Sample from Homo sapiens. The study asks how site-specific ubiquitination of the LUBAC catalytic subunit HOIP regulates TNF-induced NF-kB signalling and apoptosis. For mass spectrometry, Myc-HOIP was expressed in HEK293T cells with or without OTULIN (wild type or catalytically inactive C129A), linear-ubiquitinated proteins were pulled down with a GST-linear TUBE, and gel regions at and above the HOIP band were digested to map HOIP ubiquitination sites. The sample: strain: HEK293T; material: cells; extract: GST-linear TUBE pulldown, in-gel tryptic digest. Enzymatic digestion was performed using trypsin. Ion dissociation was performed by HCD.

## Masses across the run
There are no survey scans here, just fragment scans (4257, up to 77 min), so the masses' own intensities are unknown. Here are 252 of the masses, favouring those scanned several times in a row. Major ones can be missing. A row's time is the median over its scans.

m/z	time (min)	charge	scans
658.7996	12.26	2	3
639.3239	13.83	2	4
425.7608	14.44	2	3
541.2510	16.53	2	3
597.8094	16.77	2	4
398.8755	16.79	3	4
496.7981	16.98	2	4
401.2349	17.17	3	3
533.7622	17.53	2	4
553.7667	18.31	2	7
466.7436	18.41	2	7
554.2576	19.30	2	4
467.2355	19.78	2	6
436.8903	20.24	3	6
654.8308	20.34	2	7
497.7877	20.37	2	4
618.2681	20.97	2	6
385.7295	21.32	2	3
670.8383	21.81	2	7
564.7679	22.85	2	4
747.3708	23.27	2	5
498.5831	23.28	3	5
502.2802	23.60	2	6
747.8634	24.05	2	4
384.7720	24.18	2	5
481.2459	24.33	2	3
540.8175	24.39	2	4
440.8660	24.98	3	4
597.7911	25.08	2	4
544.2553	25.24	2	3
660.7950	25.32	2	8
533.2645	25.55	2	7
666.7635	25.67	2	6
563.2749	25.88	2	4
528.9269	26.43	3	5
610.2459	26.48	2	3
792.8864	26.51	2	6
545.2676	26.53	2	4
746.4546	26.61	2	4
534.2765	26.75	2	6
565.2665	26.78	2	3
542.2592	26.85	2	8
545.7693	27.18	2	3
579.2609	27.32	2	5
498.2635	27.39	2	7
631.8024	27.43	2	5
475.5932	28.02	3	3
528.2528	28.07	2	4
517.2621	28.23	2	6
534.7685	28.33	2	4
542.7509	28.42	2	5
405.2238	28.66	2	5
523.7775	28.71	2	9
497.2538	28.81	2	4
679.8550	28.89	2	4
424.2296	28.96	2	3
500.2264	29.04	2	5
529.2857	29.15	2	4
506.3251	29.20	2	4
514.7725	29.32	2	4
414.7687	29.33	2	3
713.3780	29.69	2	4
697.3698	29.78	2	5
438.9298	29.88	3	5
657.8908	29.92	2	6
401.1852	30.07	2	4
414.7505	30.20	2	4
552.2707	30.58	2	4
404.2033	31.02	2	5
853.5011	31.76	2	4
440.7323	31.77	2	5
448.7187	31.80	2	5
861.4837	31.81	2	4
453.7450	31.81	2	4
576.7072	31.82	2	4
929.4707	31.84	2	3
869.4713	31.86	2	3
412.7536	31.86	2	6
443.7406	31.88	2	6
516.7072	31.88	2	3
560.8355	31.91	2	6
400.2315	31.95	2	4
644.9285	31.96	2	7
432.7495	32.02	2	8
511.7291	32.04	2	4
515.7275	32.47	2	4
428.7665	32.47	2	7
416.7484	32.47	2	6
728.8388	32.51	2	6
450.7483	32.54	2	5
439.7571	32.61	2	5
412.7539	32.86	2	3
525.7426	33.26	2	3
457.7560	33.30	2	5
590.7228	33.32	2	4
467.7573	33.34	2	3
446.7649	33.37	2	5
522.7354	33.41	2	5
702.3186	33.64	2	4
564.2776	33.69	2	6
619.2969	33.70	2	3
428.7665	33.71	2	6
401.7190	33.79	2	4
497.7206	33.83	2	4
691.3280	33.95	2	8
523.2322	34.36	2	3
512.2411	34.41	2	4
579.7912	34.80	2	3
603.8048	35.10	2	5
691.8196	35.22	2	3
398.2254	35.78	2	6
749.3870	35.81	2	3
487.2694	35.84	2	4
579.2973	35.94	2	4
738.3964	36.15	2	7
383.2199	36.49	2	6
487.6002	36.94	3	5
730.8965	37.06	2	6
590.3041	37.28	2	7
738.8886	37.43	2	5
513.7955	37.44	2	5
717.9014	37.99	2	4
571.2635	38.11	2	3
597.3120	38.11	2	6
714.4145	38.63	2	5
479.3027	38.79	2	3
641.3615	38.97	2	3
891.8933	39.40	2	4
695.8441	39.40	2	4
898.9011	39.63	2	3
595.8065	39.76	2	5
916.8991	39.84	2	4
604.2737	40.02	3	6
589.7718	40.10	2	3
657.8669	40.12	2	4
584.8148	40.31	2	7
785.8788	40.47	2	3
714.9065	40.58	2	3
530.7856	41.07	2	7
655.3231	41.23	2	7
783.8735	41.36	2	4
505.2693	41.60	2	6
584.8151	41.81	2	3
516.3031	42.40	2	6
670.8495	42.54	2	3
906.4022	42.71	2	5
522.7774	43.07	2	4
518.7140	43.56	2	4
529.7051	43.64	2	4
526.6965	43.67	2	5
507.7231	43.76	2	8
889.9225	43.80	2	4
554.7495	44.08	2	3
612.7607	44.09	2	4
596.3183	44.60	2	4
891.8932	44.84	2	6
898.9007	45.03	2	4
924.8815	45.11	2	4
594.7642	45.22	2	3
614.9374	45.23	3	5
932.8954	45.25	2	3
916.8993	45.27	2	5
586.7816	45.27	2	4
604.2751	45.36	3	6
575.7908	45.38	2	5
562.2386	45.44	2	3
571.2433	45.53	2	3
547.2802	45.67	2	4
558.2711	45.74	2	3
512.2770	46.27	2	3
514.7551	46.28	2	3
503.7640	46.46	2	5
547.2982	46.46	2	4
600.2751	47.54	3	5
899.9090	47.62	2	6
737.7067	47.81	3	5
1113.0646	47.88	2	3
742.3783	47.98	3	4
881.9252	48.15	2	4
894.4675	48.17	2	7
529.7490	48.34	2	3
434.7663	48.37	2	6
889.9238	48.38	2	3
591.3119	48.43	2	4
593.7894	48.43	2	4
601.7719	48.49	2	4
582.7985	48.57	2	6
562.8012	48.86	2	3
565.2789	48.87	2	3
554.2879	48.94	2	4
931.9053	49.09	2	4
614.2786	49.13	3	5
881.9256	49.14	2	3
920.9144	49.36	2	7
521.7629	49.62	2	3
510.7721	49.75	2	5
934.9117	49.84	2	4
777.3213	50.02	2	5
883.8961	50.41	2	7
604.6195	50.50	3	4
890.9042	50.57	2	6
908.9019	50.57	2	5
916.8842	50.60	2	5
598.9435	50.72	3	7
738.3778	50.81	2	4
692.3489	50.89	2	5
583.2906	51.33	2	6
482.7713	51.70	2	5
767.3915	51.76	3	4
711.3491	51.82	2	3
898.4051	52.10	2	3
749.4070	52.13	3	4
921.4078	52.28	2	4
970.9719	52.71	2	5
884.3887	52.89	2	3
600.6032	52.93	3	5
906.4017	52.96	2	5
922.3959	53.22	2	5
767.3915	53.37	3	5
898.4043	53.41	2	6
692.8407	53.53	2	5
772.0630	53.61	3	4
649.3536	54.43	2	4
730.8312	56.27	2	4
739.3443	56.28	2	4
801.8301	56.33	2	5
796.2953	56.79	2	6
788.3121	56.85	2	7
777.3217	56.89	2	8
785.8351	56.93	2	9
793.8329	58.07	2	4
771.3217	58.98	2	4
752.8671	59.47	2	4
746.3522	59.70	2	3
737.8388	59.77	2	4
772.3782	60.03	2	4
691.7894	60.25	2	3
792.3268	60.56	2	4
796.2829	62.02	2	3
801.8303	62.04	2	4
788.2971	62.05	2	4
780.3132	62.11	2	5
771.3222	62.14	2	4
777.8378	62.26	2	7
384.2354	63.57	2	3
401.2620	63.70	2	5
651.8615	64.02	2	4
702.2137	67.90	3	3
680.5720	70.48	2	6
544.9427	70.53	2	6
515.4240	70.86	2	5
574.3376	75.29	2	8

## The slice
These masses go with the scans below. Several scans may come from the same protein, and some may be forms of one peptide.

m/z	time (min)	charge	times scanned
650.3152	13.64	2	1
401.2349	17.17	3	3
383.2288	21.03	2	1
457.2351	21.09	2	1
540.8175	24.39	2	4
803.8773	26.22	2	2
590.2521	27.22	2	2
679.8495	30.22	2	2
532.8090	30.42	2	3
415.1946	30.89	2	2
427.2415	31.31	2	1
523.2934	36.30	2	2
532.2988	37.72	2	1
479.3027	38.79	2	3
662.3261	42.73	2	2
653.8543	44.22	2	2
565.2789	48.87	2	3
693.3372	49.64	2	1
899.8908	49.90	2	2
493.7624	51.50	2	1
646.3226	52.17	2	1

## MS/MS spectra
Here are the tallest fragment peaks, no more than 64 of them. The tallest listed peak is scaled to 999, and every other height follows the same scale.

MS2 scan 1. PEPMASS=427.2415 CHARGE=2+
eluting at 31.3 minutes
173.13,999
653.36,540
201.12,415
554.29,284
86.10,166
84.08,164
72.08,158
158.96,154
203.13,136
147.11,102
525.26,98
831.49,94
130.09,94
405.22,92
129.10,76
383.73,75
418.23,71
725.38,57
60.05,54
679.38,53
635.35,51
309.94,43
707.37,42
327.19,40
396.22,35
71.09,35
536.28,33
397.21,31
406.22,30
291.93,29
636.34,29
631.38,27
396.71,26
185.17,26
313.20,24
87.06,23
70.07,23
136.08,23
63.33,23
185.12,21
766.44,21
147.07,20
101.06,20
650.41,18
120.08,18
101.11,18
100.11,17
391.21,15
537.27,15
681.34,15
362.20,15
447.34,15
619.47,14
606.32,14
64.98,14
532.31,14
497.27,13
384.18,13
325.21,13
Interpreted peaks: 173.13 [a2], 653.36 [y5], 201.12 [b2], 86.10 [Imm-L/I], 84.08 [Imm-K-17], 72.08 [Imm-V], 147.11 [y1], 525.26 [y4], 130.09 [y1-17], 129.10 [y1-18], 383.73 [y6^2], 418.23 [precursor-18^2], 60.05 [a1], 679.38 [a6], 635.35 [y5-18], 707.37 [b6], 327.19 [y5^2], 766.44 [y6], 101.11 [Imm-K]
Candidate peptides:
* SIKEQVK, carrying a sodium ion in place of a proton (+21.982 Da) at an undetermined site 85%
From: Nesprin-1 (SYNE1, Q8NF91)

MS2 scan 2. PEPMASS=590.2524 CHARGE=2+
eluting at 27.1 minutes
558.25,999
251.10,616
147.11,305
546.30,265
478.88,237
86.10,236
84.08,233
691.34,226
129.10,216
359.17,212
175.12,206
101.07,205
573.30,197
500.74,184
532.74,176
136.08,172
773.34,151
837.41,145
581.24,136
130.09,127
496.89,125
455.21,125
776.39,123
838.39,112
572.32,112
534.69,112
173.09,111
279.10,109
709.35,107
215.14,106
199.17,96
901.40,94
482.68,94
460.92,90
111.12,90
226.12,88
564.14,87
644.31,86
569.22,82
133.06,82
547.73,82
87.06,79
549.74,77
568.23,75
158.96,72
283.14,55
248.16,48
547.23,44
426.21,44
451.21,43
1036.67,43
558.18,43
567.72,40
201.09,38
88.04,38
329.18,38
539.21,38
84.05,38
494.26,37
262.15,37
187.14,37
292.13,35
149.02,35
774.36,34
Interpreted peaks: 558.25 [precursor-64^2], 251.10 [a2], 147.11 [y1], 86.10 [Imm-L/I], 84.08 [Imm-K-17], 129.10 [y1-18], 101.07 [Imm-Q], 500.74 [y8-64^2], 532.74 [y8^2], 136.08 [Imm-Y], 773.34 [y6], 581.24 [precursor-18^2], 130.09 [y1-17], 279.10 [b2], 709.35 [y6-64], 901.40 [y7], 87.06 [Imm-N], 248.16 [y2], 451.21 [y7^2], 558.18 [b4], 88.04 [a1], 84.05 [Imm-Q-17]
Candidate peptides:
* DYQELM[Oxidation]NTK, carrying a sodium ion in place of a proton (+21.982 Da) at an undetermined site 90%
From: Keratin, type II cytoskeletal 1 (KRT1, P04264) (or a close relative), a common contaminant

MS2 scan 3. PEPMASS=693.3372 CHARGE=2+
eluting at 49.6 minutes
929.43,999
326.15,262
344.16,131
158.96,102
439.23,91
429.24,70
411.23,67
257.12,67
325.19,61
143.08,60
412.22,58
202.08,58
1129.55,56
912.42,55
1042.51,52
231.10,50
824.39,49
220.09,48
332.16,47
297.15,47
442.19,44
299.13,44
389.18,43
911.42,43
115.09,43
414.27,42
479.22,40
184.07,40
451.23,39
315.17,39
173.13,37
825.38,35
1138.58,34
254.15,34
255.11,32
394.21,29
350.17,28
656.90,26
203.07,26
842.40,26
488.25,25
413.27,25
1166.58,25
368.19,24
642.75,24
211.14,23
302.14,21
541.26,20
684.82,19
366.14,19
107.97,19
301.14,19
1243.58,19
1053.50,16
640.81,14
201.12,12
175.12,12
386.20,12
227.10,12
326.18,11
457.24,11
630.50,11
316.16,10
Interpreted peaks: nothing assigned
Candidate peptides: not identified

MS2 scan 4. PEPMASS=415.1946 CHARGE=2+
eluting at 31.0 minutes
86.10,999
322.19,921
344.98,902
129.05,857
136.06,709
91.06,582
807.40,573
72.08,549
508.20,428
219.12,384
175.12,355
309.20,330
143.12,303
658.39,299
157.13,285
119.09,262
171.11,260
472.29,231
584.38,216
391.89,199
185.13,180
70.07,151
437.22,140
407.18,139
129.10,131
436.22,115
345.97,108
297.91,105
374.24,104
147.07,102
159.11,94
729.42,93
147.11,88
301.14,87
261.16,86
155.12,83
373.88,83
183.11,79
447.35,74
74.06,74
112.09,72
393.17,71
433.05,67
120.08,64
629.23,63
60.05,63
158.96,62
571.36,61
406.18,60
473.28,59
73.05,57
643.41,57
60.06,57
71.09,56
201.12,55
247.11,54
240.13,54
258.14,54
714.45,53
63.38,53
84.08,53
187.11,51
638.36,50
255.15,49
Interpreted peaks: 86.10 [Imm-L/I], 322.19 [y2], 508.20 [b5], 175.12 [y1], 157.13 [a2], 185.13 [b2], 437.22 [y3], 112.09 [Imm-R-17], 393.17 [b4], 120.08 [Imm-F]
Candidate peptides:
* LAADDFR, carrying a sodium ion in place of a proton (+21.982 Da) at an undetermined site 90%
From: Keratin, type I cytoskeletal 16 (KRT16, P08779) (or a close relative), a common contaminant

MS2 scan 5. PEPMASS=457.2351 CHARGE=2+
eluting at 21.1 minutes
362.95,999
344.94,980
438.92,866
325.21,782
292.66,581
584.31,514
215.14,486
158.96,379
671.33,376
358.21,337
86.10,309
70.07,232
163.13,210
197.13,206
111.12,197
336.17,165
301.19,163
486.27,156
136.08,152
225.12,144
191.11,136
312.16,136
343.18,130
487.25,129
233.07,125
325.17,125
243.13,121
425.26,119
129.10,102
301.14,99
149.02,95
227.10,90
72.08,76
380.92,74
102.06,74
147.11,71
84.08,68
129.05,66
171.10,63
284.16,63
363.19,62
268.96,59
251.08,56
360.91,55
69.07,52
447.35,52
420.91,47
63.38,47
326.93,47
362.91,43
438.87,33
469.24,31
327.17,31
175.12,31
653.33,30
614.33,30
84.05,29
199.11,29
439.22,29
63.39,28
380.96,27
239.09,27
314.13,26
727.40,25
Interpreted peaks: 292.66 [y6^2], 584.31 [y6], 215.14 [a2], 671.33 [y7], 358.21 [y4], 86.10 [Imm-L/I], 70.07 [Imm-P], 336.17 [y7^2], 301.19 [y3], 225.12 [b2-18], 312.16 [b3-18], 487.25 [y5], 243.13 [b2], 129.10 [y1-18], 102.06 [a1], 147.11 [y1], 84.08 [Imm-K-17], 284.16 [y3-17], 469.24 [y5-18], 327.17 [y7-18^2], 653.33 [y7-18], 84.05 [Imm-E-18], 314.13 [internal-SPE]
Candidate peptides:
* ELSPEGPGK 99%
From: Protein scribble homolog (SCRIB, Q14160)

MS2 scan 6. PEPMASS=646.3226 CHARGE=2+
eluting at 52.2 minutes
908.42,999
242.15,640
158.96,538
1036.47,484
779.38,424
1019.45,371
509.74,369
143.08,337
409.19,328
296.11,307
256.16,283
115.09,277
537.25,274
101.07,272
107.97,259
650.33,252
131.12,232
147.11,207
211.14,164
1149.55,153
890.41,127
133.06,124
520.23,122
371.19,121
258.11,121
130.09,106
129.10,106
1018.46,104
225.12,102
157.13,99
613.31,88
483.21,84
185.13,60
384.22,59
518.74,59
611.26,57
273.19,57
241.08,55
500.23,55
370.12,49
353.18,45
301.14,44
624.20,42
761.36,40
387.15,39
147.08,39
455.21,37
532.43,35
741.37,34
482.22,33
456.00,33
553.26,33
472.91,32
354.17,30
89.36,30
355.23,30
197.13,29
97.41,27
Interpreted peaks: 908.42 [y7], 242.15 [internal-LQ], 1036.47 [y8], 779.38 [y6], 1019.45 [y8-17], 509.74 [y8-18^2], 143.08 [b2], 409.19 [y3], 296.11 [y2], 256.16 [b3], 115.09 [a2], 537.25 [y4], 101.07 [Imm-Q], 650.33 [y5], 147.11 [y1], 1149.55 [y9], 890.41 [y7-18], 520.23 [y4-17], 371.19 [internal-LQE], 258.11 [internal-QE], 130.09 [y1-17], 129.10 [y1-18], 1018.46 [y8-18], 157.13 [internal-AL-28], 185.13 [internal-AL], 384.22 [b4], 518.74 [y8^2], 500.23 [internal-LQEE], 353.18 [internal-LQE-18], 387.15 [internal-QEE], 355.23 [internal-LQL]
Candidate peptides:
* AALQEELQLC[+45.9877]K 90%
From: Fatty acid synthase (FASN, P49327)

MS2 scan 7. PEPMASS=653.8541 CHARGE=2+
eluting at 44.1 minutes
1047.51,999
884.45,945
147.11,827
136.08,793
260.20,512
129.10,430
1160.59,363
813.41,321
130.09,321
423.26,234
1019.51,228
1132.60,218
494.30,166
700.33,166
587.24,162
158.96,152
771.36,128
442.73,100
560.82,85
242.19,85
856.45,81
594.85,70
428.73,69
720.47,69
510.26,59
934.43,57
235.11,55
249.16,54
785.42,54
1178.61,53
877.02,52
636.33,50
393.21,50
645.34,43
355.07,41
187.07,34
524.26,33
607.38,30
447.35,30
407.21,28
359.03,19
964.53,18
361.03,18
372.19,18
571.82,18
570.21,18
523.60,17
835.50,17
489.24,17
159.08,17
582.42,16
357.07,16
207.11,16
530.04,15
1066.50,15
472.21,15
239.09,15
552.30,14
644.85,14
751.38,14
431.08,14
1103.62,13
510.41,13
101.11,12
Interpreted peaks: 1047.51 [b9], 884.45 [b8], 147.11 [y1], 136.08 [Imm-Y], 260.20 [y2], 129.10 [y1-18], 1160.59 [b10], 813.41 [b7], 130.09 [y1-17], 423.26 [y3], 1019.51 [a9], 1132.60 [a10], 494.30 [y4], 700.33 [b6], 587.24 [b5], 442.73 [b8^2], 560.82 [y9^2], 242.19 [y2-18], 856.45 [a8], 720.47 [y6], 235.11 [internal-AY], 785.42 [a7], 645.34 [precursor-17^2], 187.07 [b2], 524.26 [b9^2], 607.38 [y5], 407.21 [b7^2], 964.53 [y8], 570.21 [b5-17], 835.50 [y7], 159.08 [a2], 207.11 [internal-AY-28], 472.21 [b4], 552.30 [y9-17^2], 644.85 [precursor-18^2], 1103.62 [y9-17], 101.11 [Imm-K]
Candidate peptides:
* GEREDLIAYLK 99%
From: Cytochrome c (CYCS, P62894, Bos taurus), a common contaminant

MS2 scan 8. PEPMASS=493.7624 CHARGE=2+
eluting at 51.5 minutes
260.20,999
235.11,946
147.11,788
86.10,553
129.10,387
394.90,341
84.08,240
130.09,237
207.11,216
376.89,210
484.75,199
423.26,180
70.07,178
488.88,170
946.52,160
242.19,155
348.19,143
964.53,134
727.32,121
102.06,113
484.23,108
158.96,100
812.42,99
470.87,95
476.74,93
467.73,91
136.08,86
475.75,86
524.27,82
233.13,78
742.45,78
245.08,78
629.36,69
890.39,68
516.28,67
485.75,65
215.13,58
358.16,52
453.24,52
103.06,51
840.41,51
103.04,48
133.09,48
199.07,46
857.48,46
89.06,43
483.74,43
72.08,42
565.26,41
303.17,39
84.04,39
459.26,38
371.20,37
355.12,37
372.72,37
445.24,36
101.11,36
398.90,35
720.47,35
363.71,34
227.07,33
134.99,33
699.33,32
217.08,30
Interpreted peaks: nothing assigned
Candidate peptides: not identified

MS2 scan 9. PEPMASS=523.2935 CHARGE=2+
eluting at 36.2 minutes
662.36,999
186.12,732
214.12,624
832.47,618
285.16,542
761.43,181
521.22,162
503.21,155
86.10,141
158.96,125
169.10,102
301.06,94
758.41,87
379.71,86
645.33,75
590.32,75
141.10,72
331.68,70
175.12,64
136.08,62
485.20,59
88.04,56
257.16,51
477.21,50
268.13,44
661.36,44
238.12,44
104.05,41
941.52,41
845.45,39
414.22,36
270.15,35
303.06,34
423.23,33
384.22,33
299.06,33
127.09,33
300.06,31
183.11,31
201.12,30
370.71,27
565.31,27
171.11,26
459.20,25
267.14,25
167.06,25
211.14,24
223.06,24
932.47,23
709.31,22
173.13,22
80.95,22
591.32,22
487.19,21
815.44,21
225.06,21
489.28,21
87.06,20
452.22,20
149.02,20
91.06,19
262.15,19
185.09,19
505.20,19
Interpreted peaks: nothing assigned
Candidate peptides: no reliable match

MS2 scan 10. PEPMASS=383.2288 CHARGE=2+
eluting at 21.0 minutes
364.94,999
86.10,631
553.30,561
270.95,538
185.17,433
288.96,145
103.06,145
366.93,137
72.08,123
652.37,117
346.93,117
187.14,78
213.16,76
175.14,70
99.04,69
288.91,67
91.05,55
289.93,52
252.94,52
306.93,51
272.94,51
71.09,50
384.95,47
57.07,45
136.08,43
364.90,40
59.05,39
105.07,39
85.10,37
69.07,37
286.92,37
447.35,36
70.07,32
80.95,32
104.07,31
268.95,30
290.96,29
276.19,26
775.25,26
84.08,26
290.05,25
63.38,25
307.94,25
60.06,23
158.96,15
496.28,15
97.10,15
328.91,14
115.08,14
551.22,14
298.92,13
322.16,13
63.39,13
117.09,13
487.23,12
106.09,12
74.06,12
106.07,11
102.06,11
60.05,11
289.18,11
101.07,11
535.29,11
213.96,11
Interpreted peaks: 86.10 [Imm-L/I], 553.30 [y5], 185.17 [a2], 72.08 [Imm-V], 652.37 [y6], 213.16 [b2], 84.08 [Imm-K-17], 74.06 [Imm-T], 60.05 [Imm-S], 535.29 [y5-18]
Candidate peptides:
* IVSTFAK 55%
From: Calsyntenin-2 (CLSTN2, Q9H4D0), if the peptide is right

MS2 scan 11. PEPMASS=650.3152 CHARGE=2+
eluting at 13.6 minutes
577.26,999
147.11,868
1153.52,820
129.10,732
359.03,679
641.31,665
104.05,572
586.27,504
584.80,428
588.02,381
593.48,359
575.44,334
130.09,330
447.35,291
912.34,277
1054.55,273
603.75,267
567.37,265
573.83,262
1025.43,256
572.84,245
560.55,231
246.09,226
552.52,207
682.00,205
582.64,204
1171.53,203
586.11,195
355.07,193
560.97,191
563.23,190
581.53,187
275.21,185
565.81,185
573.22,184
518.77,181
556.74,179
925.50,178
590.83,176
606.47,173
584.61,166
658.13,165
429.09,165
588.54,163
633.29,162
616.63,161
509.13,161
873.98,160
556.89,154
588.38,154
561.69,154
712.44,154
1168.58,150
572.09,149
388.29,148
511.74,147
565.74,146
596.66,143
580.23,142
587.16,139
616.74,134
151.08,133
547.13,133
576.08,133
Interpreted peaks: 577.26 [b9^2], 147.11 [y1], 1153.52 [b9], 129.10 [y1-18], 641.31 [precursor-18^2], 104.05 [Imm-M], 584.80 [y9^2], 130.09 [y1-17], 912.34 [b7], 1054.55 [y8], 1025.43 [b8], 246.09 [b2], 275.21 [y2], 518.77 [y8-18^2], 925.50 [y7], 1168.58 [y9], 388.29 [y3]
Candidate peptides:
* MNEEKEELKK + a sodium ion in place of a proton (+21.982 Da) (site open) 90%
From: TNFAIP3-interacting protein 1 (TNIP1, Q15025)

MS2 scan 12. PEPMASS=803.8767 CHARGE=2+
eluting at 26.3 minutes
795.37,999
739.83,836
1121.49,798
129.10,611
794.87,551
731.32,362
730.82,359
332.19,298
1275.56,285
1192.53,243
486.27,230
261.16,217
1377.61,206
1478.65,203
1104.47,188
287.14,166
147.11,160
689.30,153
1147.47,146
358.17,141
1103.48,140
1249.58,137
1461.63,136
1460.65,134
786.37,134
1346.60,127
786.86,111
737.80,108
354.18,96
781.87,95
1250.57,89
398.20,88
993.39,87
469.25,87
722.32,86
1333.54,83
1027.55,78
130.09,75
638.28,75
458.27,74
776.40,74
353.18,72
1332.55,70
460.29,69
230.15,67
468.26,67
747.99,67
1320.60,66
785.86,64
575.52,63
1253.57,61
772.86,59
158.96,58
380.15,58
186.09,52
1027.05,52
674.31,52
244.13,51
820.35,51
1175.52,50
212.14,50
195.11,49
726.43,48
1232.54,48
Interpreted peaks: 795.37 [precursor-17^2], 739.83 [y14^2], 1121.49 [y10], 129.10 [y1-18], 794.87 [precursor-18^2], 731.32 [y14-17^2], 730.82 [b14^2], 332.19 [y3], 1275.56 [b12], 1192.53 [y11], 486.27 [b5], 261.16 [y2], 1377.61 [y13], 1478.65 [y14], 1104.47 [y10-17], 287.14 [internal-TGQ], 147.11 [y1], 689.30 [y13^2], 358.17 [internal-TGQA], 1103.48 [y10-18], 1461.63 [y14-17], 1460.65 [b14], 1346.60 [b13], 354.18 [internal-GQAP], 398.20 [b4-17], 469.25 [b5-17], 722.32 [b14-17^2], 130.09 [y1-17], 638.28 [b12^2], 458.27 [a5], 230.15 [b2], 468.26 [b5-18], 186.09 [internal-GQ], 244.13 [y2-17], 820.35 [y7], 212.14 [b2-18]
Candidate peptides:
* KTGQAPGFSYTDANK with a sodium ion in place of a proton (+21.982 Da); the site is not settled 90%
From: Cytochrome c (CYCS, P62894, Bos taurus), a common contaminant

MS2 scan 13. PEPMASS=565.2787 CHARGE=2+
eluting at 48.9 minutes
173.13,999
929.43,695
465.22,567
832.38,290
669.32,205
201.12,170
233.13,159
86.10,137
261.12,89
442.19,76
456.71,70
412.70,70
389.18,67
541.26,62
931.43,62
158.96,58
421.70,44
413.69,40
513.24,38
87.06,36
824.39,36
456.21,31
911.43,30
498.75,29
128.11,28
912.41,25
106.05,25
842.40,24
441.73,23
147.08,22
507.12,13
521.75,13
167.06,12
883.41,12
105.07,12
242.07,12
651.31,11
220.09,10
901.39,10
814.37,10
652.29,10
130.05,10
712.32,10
Interpreted peaks: nothing assigned
Candidate peptides: unidentified

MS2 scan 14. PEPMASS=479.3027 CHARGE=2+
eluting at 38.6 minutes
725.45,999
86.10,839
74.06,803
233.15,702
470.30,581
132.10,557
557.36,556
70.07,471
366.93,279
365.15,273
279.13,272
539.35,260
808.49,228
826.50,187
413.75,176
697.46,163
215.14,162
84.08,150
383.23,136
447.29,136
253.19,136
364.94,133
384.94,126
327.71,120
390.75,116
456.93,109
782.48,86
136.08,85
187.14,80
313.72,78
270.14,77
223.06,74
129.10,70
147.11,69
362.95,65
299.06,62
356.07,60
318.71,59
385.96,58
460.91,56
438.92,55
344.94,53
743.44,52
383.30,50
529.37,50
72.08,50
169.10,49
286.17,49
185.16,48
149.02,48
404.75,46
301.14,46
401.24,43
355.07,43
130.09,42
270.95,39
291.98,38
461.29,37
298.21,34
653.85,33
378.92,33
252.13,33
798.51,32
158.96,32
Interpreted peaks: nothing assigned
Candidate peptides: unidentified

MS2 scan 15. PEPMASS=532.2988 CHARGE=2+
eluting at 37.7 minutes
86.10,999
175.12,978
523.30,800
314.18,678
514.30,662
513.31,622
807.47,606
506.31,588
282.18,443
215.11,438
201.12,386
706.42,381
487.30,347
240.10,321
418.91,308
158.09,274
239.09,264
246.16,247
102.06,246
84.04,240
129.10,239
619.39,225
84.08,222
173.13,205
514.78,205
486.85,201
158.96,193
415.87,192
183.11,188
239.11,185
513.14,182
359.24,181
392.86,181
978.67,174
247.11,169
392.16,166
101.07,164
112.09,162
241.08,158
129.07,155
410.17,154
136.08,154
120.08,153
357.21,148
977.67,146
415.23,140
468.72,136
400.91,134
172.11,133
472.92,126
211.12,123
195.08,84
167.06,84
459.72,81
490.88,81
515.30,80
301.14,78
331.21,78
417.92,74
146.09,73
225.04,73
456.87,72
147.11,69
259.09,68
Interpreted peaks: 86.10 [Imm-L/I], 175.12 [y1], 523.30 [precursor-18^2], 807.47 [y7], 506.31 [y4], 706.42 [y6], 240.10 [b2-17], 158.09 [y1-17], 246.16 [y2], 84.04 [Imm-Q-17], 619.39 [y5], 239.11 [b2-18], 359.24 [y3], 101.07 [a1], 112.09 [Imm-R-17], 120.08 [Imm-F]
Candidate peptides:
* QQTSLFIAR 99%
From: Cytoskeleton-associated protein 5 (CKAP5, Q14008)

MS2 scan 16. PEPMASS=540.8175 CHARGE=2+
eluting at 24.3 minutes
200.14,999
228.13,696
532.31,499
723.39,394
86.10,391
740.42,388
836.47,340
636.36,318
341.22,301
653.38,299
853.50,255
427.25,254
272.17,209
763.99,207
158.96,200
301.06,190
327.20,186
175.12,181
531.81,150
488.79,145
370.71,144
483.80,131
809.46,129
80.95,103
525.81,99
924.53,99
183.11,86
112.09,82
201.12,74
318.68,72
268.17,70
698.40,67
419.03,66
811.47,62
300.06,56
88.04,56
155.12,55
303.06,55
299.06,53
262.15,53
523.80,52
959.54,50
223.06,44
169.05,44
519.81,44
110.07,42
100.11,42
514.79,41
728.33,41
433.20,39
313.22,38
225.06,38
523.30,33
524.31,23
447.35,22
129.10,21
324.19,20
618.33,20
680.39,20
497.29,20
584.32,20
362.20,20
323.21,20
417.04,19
Interpreted peaks: 200.14 [a2], 228.13 [b2], 532.31 [precursor-17^2], 723.39 [y6-17], 86.10 [Imm-L/I], 740.42 [y6], 836.47 [y7-17], 636.36 [y5-17], 341.22 [b3], 653.38 [y5], 853.50 [y7], 427.25 [y7^2], 272.17 [y2], 327.20 [y5^2], 175.12 [y1], 531.81 [precursor-18^2], 370.71 [y6^2], 483.80 [y8^2], 809.46 [b7], 183.11 [internal-LS-18], 112.09 [Imm-R-17], 201.12 [internal-LS], 318.68 [y5-17^2], 313.22 [a3], 324.19 [b3-17], 362.20 [y6-17^2], 323.21 [b3-18]
Candidate peptides:
* NLLSPQRPR 99%
From: E3 ubiquitin-protein ligase RNF31 (RNF31, Q96EP0)

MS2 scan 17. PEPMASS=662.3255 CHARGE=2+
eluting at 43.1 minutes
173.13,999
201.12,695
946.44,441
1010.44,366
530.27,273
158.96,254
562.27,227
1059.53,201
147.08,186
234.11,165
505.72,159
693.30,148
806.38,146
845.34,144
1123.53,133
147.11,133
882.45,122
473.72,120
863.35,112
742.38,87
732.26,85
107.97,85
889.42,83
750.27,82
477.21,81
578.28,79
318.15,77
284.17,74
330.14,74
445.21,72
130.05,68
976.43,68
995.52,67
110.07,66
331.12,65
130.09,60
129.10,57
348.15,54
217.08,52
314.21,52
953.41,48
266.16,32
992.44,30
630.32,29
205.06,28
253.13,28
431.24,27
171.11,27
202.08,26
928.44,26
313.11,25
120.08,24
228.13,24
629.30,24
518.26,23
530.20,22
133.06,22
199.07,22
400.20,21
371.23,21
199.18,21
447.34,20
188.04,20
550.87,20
Interpreted peaks: 173.13 [a2], 201.12 [b2], 946.44 [y8-64], 1010.44 [y8], 530.27 [y9-64^2], 562.27 [y9^2], 1059.53 [y9-64], 505.72 [y8^2], 693.30 [y5], 806.38 [y6], 1123.53 [y9], 147.11 [y1], 473.72 [y8-64^2], 742.38 [y6-64], 889.42 [y7-64], 477.21 [y7^2], 578.28 [y4], 318.15 [internal-IGM[Oxidation]], 284.17 [y2], 445.21 [y7-64^2], 110.07 [Imm-H], 130.09 [y1-17], 129.10 [y1-18], 314.21 [b3], 953.41 [y7], 266.16 [y2-18], 992.44 [y8-18], 630.32 [precursor-64^2], 205.06 [internal-GM[Oxidation]], 431.24 [y3], 171.11 [internal-IG], 120.08 [Imm-F], 629.30 [y5-64], 518.26 [b5], 371.23 [b4]
Candidate peptides:
* SIIGM[Oxidation]IDM[Oxidation]FHK 99%
From: Protein S100-A7 (S100A7, P31151) (or a close relative)

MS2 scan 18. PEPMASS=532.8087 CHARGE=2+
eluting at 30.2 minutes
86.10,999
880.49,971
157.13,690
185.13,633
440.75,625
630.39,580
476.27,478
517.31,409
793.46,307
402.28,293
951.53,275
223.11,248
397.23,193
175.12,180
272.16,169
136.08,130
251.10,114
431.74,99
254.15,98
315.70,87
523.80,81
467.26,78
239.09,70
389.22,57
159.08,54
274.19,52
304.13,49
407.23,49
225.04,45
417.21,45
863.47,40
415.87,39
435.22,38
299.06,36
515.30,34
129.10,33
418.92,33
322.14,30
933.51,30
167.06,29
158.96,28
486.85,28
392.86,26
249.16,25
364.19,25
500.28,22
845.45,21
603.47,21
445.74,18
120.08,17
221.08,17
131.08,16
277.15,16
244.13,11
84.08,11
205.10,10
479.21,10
Interpreted peaks: 86.10 [Imm-L/I], 880.49 [y7], 157.13 [a2], 185.13 [b2], 440.75 [y7^2], 630.39 [y5], 476.27 [y8^2], 517.31 [y4], 793.46 [y6], 402.28 [y3], 951.53 [y8], 223.11 [internal-SY-28], 397.23 [y6^2], 175.12 [y1], 272.16 [b3], 136.08 [Imm-Y], 251.10 [internal-SY], 431.74 [y7-18^2], 254.15 [b3-18], 315.70 [y5^2], 523.80 [precursor-18^2], 467.26 [y8-18^2], 159.08 [internal-AS], 274.19 [y2], 304.13 [internal-ASY-18], 407.23 [a4], 417.21 [b4-18], 863.47 [y7-17], 435.22 [b4], 322.14 [internal-ASY], 933.51 [y8-18], 249.16 [internal-YL-28], 364.19 [internal-SYL], 500.28 [y4-17], 131.08 [internal-AS-28], 277.15 [internal-YL], 244.13 [internal-DK], 84.08 [Imm-K-17], 479.21 [internal-SYLD]
Candidate peptides:
* LASYLDKVR 99%
From: Keratin, type I cytoskeletal 16 (KRT16, P08779) (or a close relative), a common contaminant

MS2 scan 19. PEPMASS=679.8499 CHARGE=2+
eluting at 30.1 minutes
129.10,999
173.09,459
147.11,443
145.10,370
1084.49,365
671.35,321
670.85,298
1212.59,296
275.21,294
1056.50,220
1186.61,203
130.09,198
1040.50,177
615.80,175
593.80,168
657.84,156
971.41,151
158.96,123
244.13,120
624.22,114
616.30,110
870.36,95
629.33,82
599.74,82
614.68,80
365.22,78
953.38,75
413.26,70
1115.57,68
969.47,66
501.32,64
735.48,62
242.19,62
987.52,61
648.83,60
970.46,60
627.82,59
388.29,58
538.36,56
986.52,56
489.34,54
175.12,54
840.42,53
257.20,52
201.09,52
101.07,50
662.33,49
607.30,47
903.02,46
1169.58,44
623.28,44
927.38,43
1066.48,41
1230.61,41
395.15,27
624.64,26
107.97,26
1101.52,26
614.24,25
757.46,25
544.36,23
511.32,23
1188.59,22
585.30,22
Interpreted peaks: 129.10 [y1-18], 173.09 [b2], 147.11 [y1], 145.10 [a2], 1084.49 [b10], 671.35 [precursor-18^2 13C], 670.85 [precursor-18^2], 1212.59 [b11], 275.21 [y2], 1056.50 [a10], 1186.61 [y10], 130.09 [y1-17], 593.80 [y10^2], 971.41 [b9], 244.13 [b3], 624.22 [b6], 870.36 [b8], 629.33 [y11^2], 1115.57 [y9], 735.48 [y6], 242.19 [internal-LK], 987.52 [y8 13C], 388.29 [y3], 986.52 [y8], 489.34 [y4], 257.20 [y2-18], 201.09 [internal-AE], 1169.58 [y10-17], 1066.48 [b10-18], 585.30 [y10-17^2]
Candidate peptides:
* TAAENDFVTLKK, carrying a sodium ion in place of a proton (+21.982 Da) at an undetermined site 90%
From: Keratin, type II cytoskeletal 2 epidermal (KRT2, P35908) (or a close relative), a common contaminant

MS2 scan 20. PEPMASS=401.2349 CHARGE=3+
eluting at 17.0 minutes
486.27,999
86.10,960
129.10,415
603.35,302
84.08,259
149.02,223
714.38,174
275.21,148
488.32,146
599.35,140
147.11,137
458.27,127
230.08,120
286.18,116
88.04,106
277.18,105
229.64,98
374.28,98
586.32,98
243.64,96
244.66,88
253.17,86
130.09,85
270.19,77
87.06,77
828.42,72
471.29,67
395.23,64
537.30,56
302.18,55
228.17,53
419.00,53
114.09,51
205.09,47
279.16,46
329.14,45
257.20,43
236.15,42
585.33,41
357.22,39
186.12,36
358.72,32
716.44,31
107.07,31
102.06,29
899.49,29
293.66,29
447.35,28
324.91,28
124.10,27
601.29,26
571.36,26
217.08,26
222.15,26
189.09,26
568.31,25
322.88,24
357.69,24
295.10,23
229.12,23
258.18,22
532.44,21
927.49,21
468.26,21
Interpreted peaks: 486.27 [b4], 86.10 [Imm-L/I], 129.10 [y1-18], 603.35 [y5], 84.08 [Imm-K-17], 714.38 [b6], 275.21 [y2], 488.32 [y4], 599.35 [b5], 147.11 [y1], 458.27 [a4], 230.08 [internal-DN], 88.04 [Imm-D], 374.28 [y3], 586.32 [y5-17], 243.64 [b4^2], 244.66 [y4^2], 253.17 [b2-17], 130.09 [y1-17], 270.19 [b2], 87.06 [Imm-N], 828.42 [b7], 471.29 [y4-17], 395.23 [precursor-18^3], 302.18 [y5^2], 228.17 [internal-VK], 329.14 [internal-DNV], 257.20 [y2-18], 236.15 [y4-17^2], 585.33 [y5-18], 357.22 [b3], 358.72 [y6^2], 716.44 [y6], 102.06 [Imm-E], 899.49 [a8], 293.66 [y5-17^2], 571.36 [a5], 217.08 [internal-SE], 189.09 [internal-SE-28], 357.69 [b6^2], 229.12 [internal-ID], 258.18 [y2-17], 927.49 [b8], 468.26 [b4-18]
Candidate peptides:
* LRSEIDNVKK 99%
From: Keratin, type II cytoskeletal 1 (KRT1, P04264) (or a close relative), a common contaminant

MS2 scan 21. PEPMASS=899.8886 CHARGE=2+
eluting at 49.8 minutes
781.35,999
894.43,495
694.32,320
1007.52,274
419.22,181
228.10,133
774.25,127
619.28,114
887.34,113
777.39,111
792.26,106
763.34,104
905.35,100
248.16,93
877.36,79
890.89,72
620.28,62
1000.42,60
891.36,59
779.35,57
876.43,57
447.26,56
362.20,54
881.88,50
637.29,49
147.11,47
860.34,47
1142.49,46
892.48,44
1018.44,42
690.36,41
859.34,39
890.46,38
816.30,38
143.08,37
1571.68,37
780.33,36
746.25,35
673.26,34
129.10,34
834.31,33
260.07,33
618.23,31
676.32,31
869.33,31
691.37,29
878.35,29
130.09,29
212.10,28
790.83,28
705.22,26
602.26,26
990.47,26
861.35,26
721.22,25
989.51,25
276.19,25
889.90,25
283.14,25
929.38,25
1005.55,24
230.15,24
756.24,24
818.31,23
Interpreted peaks: nothing assigned
Candidate peptides: unassigned

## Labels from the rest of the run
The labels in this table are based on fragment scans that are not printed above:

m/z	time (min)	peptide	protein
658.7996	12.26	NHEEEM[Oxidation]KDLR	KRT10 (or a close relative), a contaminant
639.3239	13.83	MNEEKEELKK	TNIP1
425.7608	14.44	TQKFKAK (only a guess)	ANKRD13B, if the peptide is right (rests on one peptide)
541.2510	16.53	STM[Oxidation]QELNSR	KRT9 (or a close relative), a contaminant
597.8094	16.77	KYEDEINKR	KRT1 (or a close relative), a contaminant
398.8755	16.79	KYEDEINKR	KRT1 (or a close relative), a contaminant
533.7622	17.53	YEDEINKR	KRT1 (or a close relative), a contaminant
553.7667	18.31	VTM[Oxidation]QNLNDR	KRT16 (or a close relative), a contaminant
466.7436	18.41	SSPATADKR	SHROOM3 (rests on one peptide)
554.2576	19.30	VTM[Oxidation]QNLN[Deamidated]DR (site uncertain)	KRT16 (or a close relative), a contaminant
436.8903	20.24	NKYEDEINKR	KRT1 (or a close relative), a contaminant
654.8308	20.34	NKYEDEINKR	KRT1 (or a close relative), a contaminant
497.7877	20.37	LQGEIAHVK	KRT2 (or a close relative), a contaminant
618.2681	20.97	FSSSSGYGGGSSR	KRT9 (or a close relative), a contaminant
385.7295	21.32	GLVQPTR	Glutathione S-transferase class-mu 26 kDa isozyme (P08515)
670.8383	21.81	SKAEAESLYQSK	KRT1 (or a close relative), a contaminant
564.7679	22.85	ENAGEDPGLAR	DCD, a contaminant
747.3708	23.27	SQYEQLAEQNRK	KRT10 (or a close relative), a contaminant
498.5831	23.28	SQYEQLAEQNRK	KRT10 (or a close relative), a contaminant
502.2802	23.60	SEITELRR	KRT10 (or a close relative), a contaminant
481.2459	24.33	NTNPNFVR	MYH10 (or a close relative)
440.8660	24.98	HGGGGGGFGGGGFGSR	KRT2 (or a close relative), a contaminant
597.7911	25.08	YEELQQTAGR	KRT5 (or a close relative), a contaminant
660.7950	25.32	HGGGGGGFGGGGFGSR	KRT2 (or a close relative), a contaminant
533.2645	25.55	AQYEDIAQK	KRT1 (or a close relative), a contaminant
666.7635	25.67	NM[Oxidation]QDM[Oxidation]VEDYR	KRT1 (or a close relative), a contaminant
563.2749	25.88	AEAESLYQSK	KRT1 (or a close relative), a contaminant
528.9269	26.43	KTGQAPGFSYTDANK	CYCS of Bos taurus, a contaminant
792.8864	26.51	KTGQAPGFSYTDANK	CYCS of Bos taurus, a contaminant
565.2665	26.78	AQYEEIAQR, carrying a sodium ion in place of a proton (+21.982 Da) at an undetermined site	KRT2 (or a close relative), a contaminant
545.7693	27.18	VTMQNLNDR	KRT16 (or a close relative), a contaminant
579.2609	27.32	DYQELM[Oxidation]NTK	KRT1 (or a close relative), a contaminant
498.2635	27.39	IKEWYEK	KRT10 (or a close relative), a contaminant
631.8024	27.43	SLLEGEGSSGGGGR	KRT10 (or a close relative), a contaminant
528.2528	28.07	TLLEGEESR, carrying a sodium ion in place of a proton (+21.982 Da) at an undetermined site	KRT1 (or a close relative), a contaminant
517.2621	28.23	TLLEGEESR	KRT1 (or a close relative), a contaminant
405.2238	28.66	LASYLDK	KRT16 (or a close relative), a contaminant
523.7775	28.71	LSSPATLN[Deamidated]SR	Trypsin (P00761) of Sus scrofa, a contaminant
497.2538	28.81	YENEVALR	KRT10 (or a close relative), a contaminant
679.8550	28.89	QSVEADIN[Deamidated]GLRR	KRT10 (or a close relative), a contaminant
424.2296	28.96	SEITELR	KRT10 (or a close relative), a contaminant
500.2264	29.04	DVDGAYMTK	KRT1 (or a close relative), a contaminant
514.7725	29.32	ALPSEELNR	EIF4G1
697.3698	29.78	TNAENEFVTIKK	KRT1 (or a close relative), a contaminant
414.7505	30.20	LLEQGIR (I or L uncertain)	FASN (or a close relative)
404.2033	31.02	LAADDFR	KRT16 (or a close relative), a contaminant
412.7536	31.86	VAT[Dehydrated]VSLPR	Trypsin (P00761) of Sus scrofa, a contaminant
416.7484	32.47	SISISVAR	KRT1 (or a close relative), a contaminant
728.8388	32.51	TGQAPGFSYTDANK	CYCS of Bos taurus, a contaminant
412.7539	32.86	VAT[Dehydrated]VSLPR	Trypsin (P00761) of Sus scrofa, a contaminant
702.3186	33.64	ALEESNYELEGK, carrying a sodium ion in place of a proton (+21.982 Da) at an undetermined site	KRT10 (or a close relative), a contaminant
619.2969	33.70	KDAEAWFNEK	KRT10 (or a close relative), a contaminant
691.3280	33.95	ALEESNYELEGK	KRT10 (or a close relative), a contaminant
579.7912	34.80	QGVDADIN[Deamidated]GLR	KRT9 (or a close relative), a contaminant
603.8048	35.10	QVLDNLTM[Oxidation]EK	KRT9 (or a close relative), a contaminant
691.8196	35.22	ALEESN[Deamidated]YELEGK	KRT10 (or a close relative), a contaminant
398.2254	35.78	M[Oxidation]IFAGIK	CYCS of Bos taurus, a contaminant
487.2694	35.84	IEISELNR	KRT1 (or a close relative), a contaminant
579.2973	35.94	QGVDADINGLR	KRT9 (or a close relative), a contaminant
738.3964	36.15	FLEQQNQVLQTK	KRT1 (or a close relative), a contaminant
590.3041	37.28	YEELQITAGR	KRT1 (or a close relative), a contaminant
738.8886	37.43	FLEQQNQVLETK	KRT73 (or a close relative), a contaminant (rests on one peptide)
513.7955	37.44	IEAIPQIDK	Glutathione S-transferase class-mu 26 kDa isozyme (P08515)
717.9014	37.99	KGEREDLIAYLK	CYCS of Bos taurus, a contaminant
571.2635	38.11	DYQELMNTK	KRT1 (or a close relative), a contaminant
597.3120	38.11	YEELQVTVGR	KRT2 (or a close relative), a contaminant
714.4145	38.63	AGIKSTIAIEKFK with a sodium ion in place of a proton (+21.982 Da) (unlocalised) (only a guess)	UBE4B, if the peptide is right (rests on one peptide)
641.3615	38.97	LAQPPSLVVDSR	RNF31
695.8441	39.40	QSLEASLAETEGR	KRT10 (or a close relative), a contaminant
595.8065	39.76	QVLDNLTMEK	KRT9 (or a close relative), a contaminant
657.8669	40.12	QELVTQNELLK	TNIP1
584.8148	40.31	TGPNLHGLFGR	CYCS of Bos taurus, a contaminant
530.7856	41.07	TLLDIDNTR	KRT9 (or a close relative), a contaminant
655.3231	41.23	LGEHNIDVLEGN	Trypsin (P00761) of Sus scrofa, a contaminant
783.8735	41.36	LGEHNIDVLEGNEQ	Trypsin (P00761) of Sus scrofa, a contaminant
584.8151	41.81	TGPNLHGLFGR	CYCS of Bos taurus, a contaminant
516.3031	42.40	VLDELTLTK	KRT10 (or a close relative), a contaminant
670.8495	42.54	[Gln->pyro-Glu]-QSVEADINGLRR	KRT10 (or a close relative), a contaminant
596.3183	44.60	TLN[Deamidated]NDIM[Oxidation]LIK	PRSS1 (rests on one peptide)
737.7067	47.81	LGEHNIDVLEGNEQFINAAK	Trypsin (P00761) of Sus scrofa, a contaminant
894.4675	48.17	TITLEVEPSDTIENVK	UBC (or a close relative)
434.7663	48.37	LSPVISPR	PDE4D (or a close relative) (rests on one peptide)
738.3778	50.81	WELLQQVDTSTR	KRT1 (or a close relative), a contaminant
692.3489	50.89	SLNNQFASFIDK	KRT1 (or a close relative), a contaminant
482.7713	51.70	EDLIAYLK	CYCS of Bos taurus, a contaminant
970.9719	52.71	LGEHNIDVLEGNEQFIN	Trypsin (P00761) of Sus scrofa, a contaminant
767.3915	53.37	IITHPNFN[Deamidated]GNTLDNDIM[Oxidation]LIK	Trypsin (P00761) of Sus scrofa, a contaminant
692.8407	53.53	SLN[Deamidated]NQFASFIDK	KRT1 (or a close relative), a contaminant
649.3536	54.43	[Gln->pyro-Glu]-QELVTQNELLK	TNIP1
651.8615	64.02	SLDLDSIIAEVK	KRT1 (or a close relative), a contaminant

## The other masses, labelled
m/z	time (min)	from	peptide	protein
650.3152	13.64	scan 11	MNEEKEELKK with a sodium ion in place of a proton (+21.982 Da) (unlocalised)	TNIP1
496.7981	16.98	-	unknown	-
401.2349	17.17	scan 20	LRSEIDNVKK	KRT1 (or a close relative), a contaminant
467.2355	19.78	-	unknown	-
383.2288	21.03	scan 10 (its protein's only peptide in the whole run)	IVSTFAK (uncertain)	CLSTN2, if the peptide is right (rests on one peptide)
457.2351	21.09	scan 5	ELSPEGPGK	SCRIB
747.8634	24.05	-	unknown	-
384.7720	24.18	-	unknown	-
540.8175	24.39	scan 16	NLLSPQRPR	RNF31
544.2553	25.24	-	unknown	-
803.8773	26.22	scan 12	KTGQAPGFSYTDANK with a sodium ion in place of a proton (+21.982 Da); the site is not settled	CYCS of Bos taurus, a contaminant
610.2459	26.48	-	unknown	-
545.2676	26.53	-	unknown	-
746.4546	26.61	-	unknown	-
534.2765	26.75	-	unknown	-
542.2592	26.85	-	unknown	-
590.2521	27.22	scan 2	DYQELM[Oxidation]NTK with a sodium ion in place of a proton (+21.982 Da); the site is not settled	KRT1 (or a close relative), a contaminant
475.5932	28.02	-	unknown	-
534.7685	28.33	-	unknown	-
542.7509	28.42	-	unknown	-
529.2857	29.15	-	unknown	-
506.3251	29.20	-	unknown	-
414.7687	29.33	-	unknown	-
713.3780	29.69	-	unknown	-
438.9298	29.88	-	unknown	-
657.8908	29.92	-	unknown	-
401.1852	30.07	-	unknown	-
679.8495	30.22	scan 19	TAAENDFVTLKK plus a sodium ion in place of a proton (+21.982 Da), site not determined	KRT2 (or a close relative), a contaminant
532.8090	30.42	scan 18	LASYLDKVR	KRT16 (or a close relative), a contaminant
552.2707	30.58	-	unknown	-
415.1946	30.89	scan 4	LAADDFR with a sodium ion in place of a proton (+21.982 Da) (unlocalised)	KRT16 (or a close relative), a contaminant
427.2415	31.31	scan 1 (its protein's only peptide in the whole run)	SIKEQVK + a sodium ion in place of a proton (+21.982 Da) (site open)	SYNE1 (rests on one peptide)
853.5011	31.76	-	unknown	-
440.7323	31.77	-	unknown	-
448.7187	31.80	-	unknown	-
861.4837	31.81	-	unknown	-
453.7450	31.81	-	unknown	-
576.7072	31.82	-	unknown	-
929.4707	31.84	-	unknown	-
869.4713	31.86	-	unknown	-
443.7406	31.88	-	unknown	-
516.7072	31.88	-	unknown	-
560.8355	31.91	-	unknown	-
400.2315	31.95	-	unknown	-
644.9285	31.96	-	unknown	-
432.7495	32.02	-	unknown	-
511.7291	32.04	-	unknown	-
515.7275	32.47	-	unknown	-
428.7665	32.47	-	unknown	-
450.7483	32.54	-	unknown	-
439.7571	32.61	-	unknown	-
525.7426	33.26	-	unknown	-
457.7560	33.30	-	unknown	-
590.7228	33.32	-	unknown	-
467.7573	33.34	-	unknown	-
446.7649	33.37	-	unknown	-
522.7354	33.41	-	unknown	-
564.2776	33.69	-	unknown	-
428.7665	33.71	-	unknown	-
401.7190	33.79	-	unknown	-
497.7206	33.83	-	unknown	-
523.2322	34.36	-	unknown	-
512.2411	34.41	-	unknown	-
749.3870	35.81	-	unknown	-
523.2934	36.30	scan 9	unknown	-
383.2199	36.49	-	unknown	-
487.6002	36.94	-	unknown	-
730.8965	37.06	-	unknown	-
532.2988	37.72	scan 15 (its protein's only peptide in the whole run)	QQTSLFIAR	CKAP5 (rests on one peptide)
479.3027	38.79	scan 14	unknown	-
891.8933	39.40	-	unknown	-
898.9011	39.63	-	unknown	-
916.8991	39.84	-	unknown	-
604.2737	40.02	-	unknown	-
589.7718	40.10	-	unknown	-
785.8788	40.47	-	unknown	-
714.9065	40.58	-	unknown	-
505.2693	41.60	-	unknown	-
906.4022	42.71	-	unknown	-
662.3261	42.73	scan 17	SIIGM[Oxidation]IDM[Oxidation]FHK	S100A7 (or a close relative)
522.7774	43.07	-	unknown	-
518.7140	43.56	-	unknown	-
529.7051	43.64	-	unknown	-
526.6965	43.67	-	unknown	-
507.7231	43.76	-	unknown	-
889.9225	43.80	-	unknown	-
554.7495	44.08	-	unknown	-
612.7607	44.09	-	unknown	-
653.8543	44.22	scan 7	GEREDLIAYLK	CYCS of Bos taurus, a contaminant
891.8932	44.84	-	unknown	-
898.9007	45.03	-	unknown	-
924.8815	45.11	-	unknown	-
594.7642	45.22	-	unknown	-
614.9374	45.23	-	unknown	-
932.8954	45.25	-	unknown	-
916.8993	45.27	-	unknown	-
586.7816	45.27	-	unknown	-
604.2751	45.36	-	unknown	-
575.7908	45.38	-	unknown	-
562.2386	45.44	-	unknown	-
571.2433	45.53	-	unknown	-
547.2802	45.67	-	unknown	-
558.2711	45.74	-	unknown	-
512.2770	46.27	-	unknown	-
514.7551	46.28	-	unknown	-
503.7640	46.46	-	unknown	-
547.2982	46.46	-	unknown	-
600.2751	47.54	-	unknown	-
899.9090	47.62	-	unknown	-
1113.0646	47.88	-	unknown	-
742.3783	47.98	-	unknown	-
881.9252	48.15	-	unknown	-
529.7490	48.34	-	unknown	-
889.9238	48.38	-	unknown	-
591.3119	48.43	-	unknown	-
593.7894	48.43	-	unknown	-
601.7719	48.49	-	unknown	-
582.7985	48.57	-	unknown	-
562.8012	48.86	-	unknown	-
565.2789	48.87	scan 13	unknown	-
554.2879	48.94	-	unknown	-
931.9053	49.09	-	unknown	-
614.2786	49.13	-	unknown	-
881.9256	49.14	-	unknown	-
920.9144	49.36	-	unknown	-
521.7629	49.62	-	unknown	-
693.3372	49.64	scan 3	unknown	-
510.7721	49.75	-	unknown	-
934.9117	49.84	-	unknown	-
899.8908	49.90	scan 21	unknown	-
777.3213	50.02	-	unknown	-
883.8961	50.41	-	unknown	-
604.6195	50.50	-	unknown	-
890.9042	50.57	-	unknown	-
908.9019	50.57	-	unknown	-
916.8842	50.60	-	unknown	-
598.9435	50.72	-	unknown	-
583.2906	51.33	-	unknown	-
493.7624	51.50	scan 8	unknown	-
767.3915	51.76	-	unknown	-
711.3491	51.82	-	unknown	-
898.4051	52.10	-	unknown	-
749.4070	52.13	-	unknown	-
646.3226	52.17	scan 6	AALQEELQLC[+45.9877]K	FASN
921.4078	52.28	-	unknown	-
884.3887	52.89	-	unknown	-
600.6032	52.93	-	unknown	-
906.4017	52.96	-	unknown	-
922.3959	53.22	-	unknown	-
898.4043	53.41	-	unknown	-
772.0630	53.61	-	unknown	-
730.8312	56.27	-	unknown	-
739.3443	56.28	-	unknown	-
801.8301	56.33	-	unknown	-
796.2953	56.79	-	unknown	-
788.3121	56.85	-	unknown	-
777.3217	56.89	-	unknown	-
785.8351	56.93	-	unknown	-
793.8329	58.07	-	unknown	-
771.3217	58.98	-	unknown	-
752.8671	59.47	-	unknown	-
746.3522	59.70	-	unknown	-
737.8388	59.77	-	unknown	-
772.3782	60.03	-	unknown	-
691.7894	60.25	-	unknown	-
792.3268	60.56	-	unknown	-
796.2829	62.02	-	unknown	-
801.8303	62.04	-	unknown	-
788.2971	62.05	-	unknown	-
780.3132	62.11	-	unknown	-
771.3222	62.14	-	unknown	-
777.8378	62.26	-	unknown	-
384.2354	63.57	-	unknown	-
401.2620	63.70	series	likely an ethoxylated polymer, one of a series with steps of C2H4O	-
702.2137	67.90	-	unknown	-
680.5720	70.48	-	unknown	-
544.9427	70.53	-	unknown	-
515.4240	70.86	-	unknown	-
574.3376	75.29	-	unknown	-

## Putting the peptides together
- Scans 2 and 20: 2 peptides of Keratin, type II cytoskeletal 1 (KRT1, P04264), a common contaminant. These scans cover residues 408-417 and 464-472 of its 644 residues.
- Scans 4 and 18: 2 peptides of Keratin, type I cytoskeletal 16 (KRT16, P08779), a common contaminant. These scans cover residues 128-136 and 197-203 of its 473 residues. Each could also come from a close relative.
- Scans 7 and 12: 2 peptides of Cytochrome c (CYCS, P62894, Bos taurus), a common contaminant. These scans cover residues 40-54 and 90-100 of its 105 residues.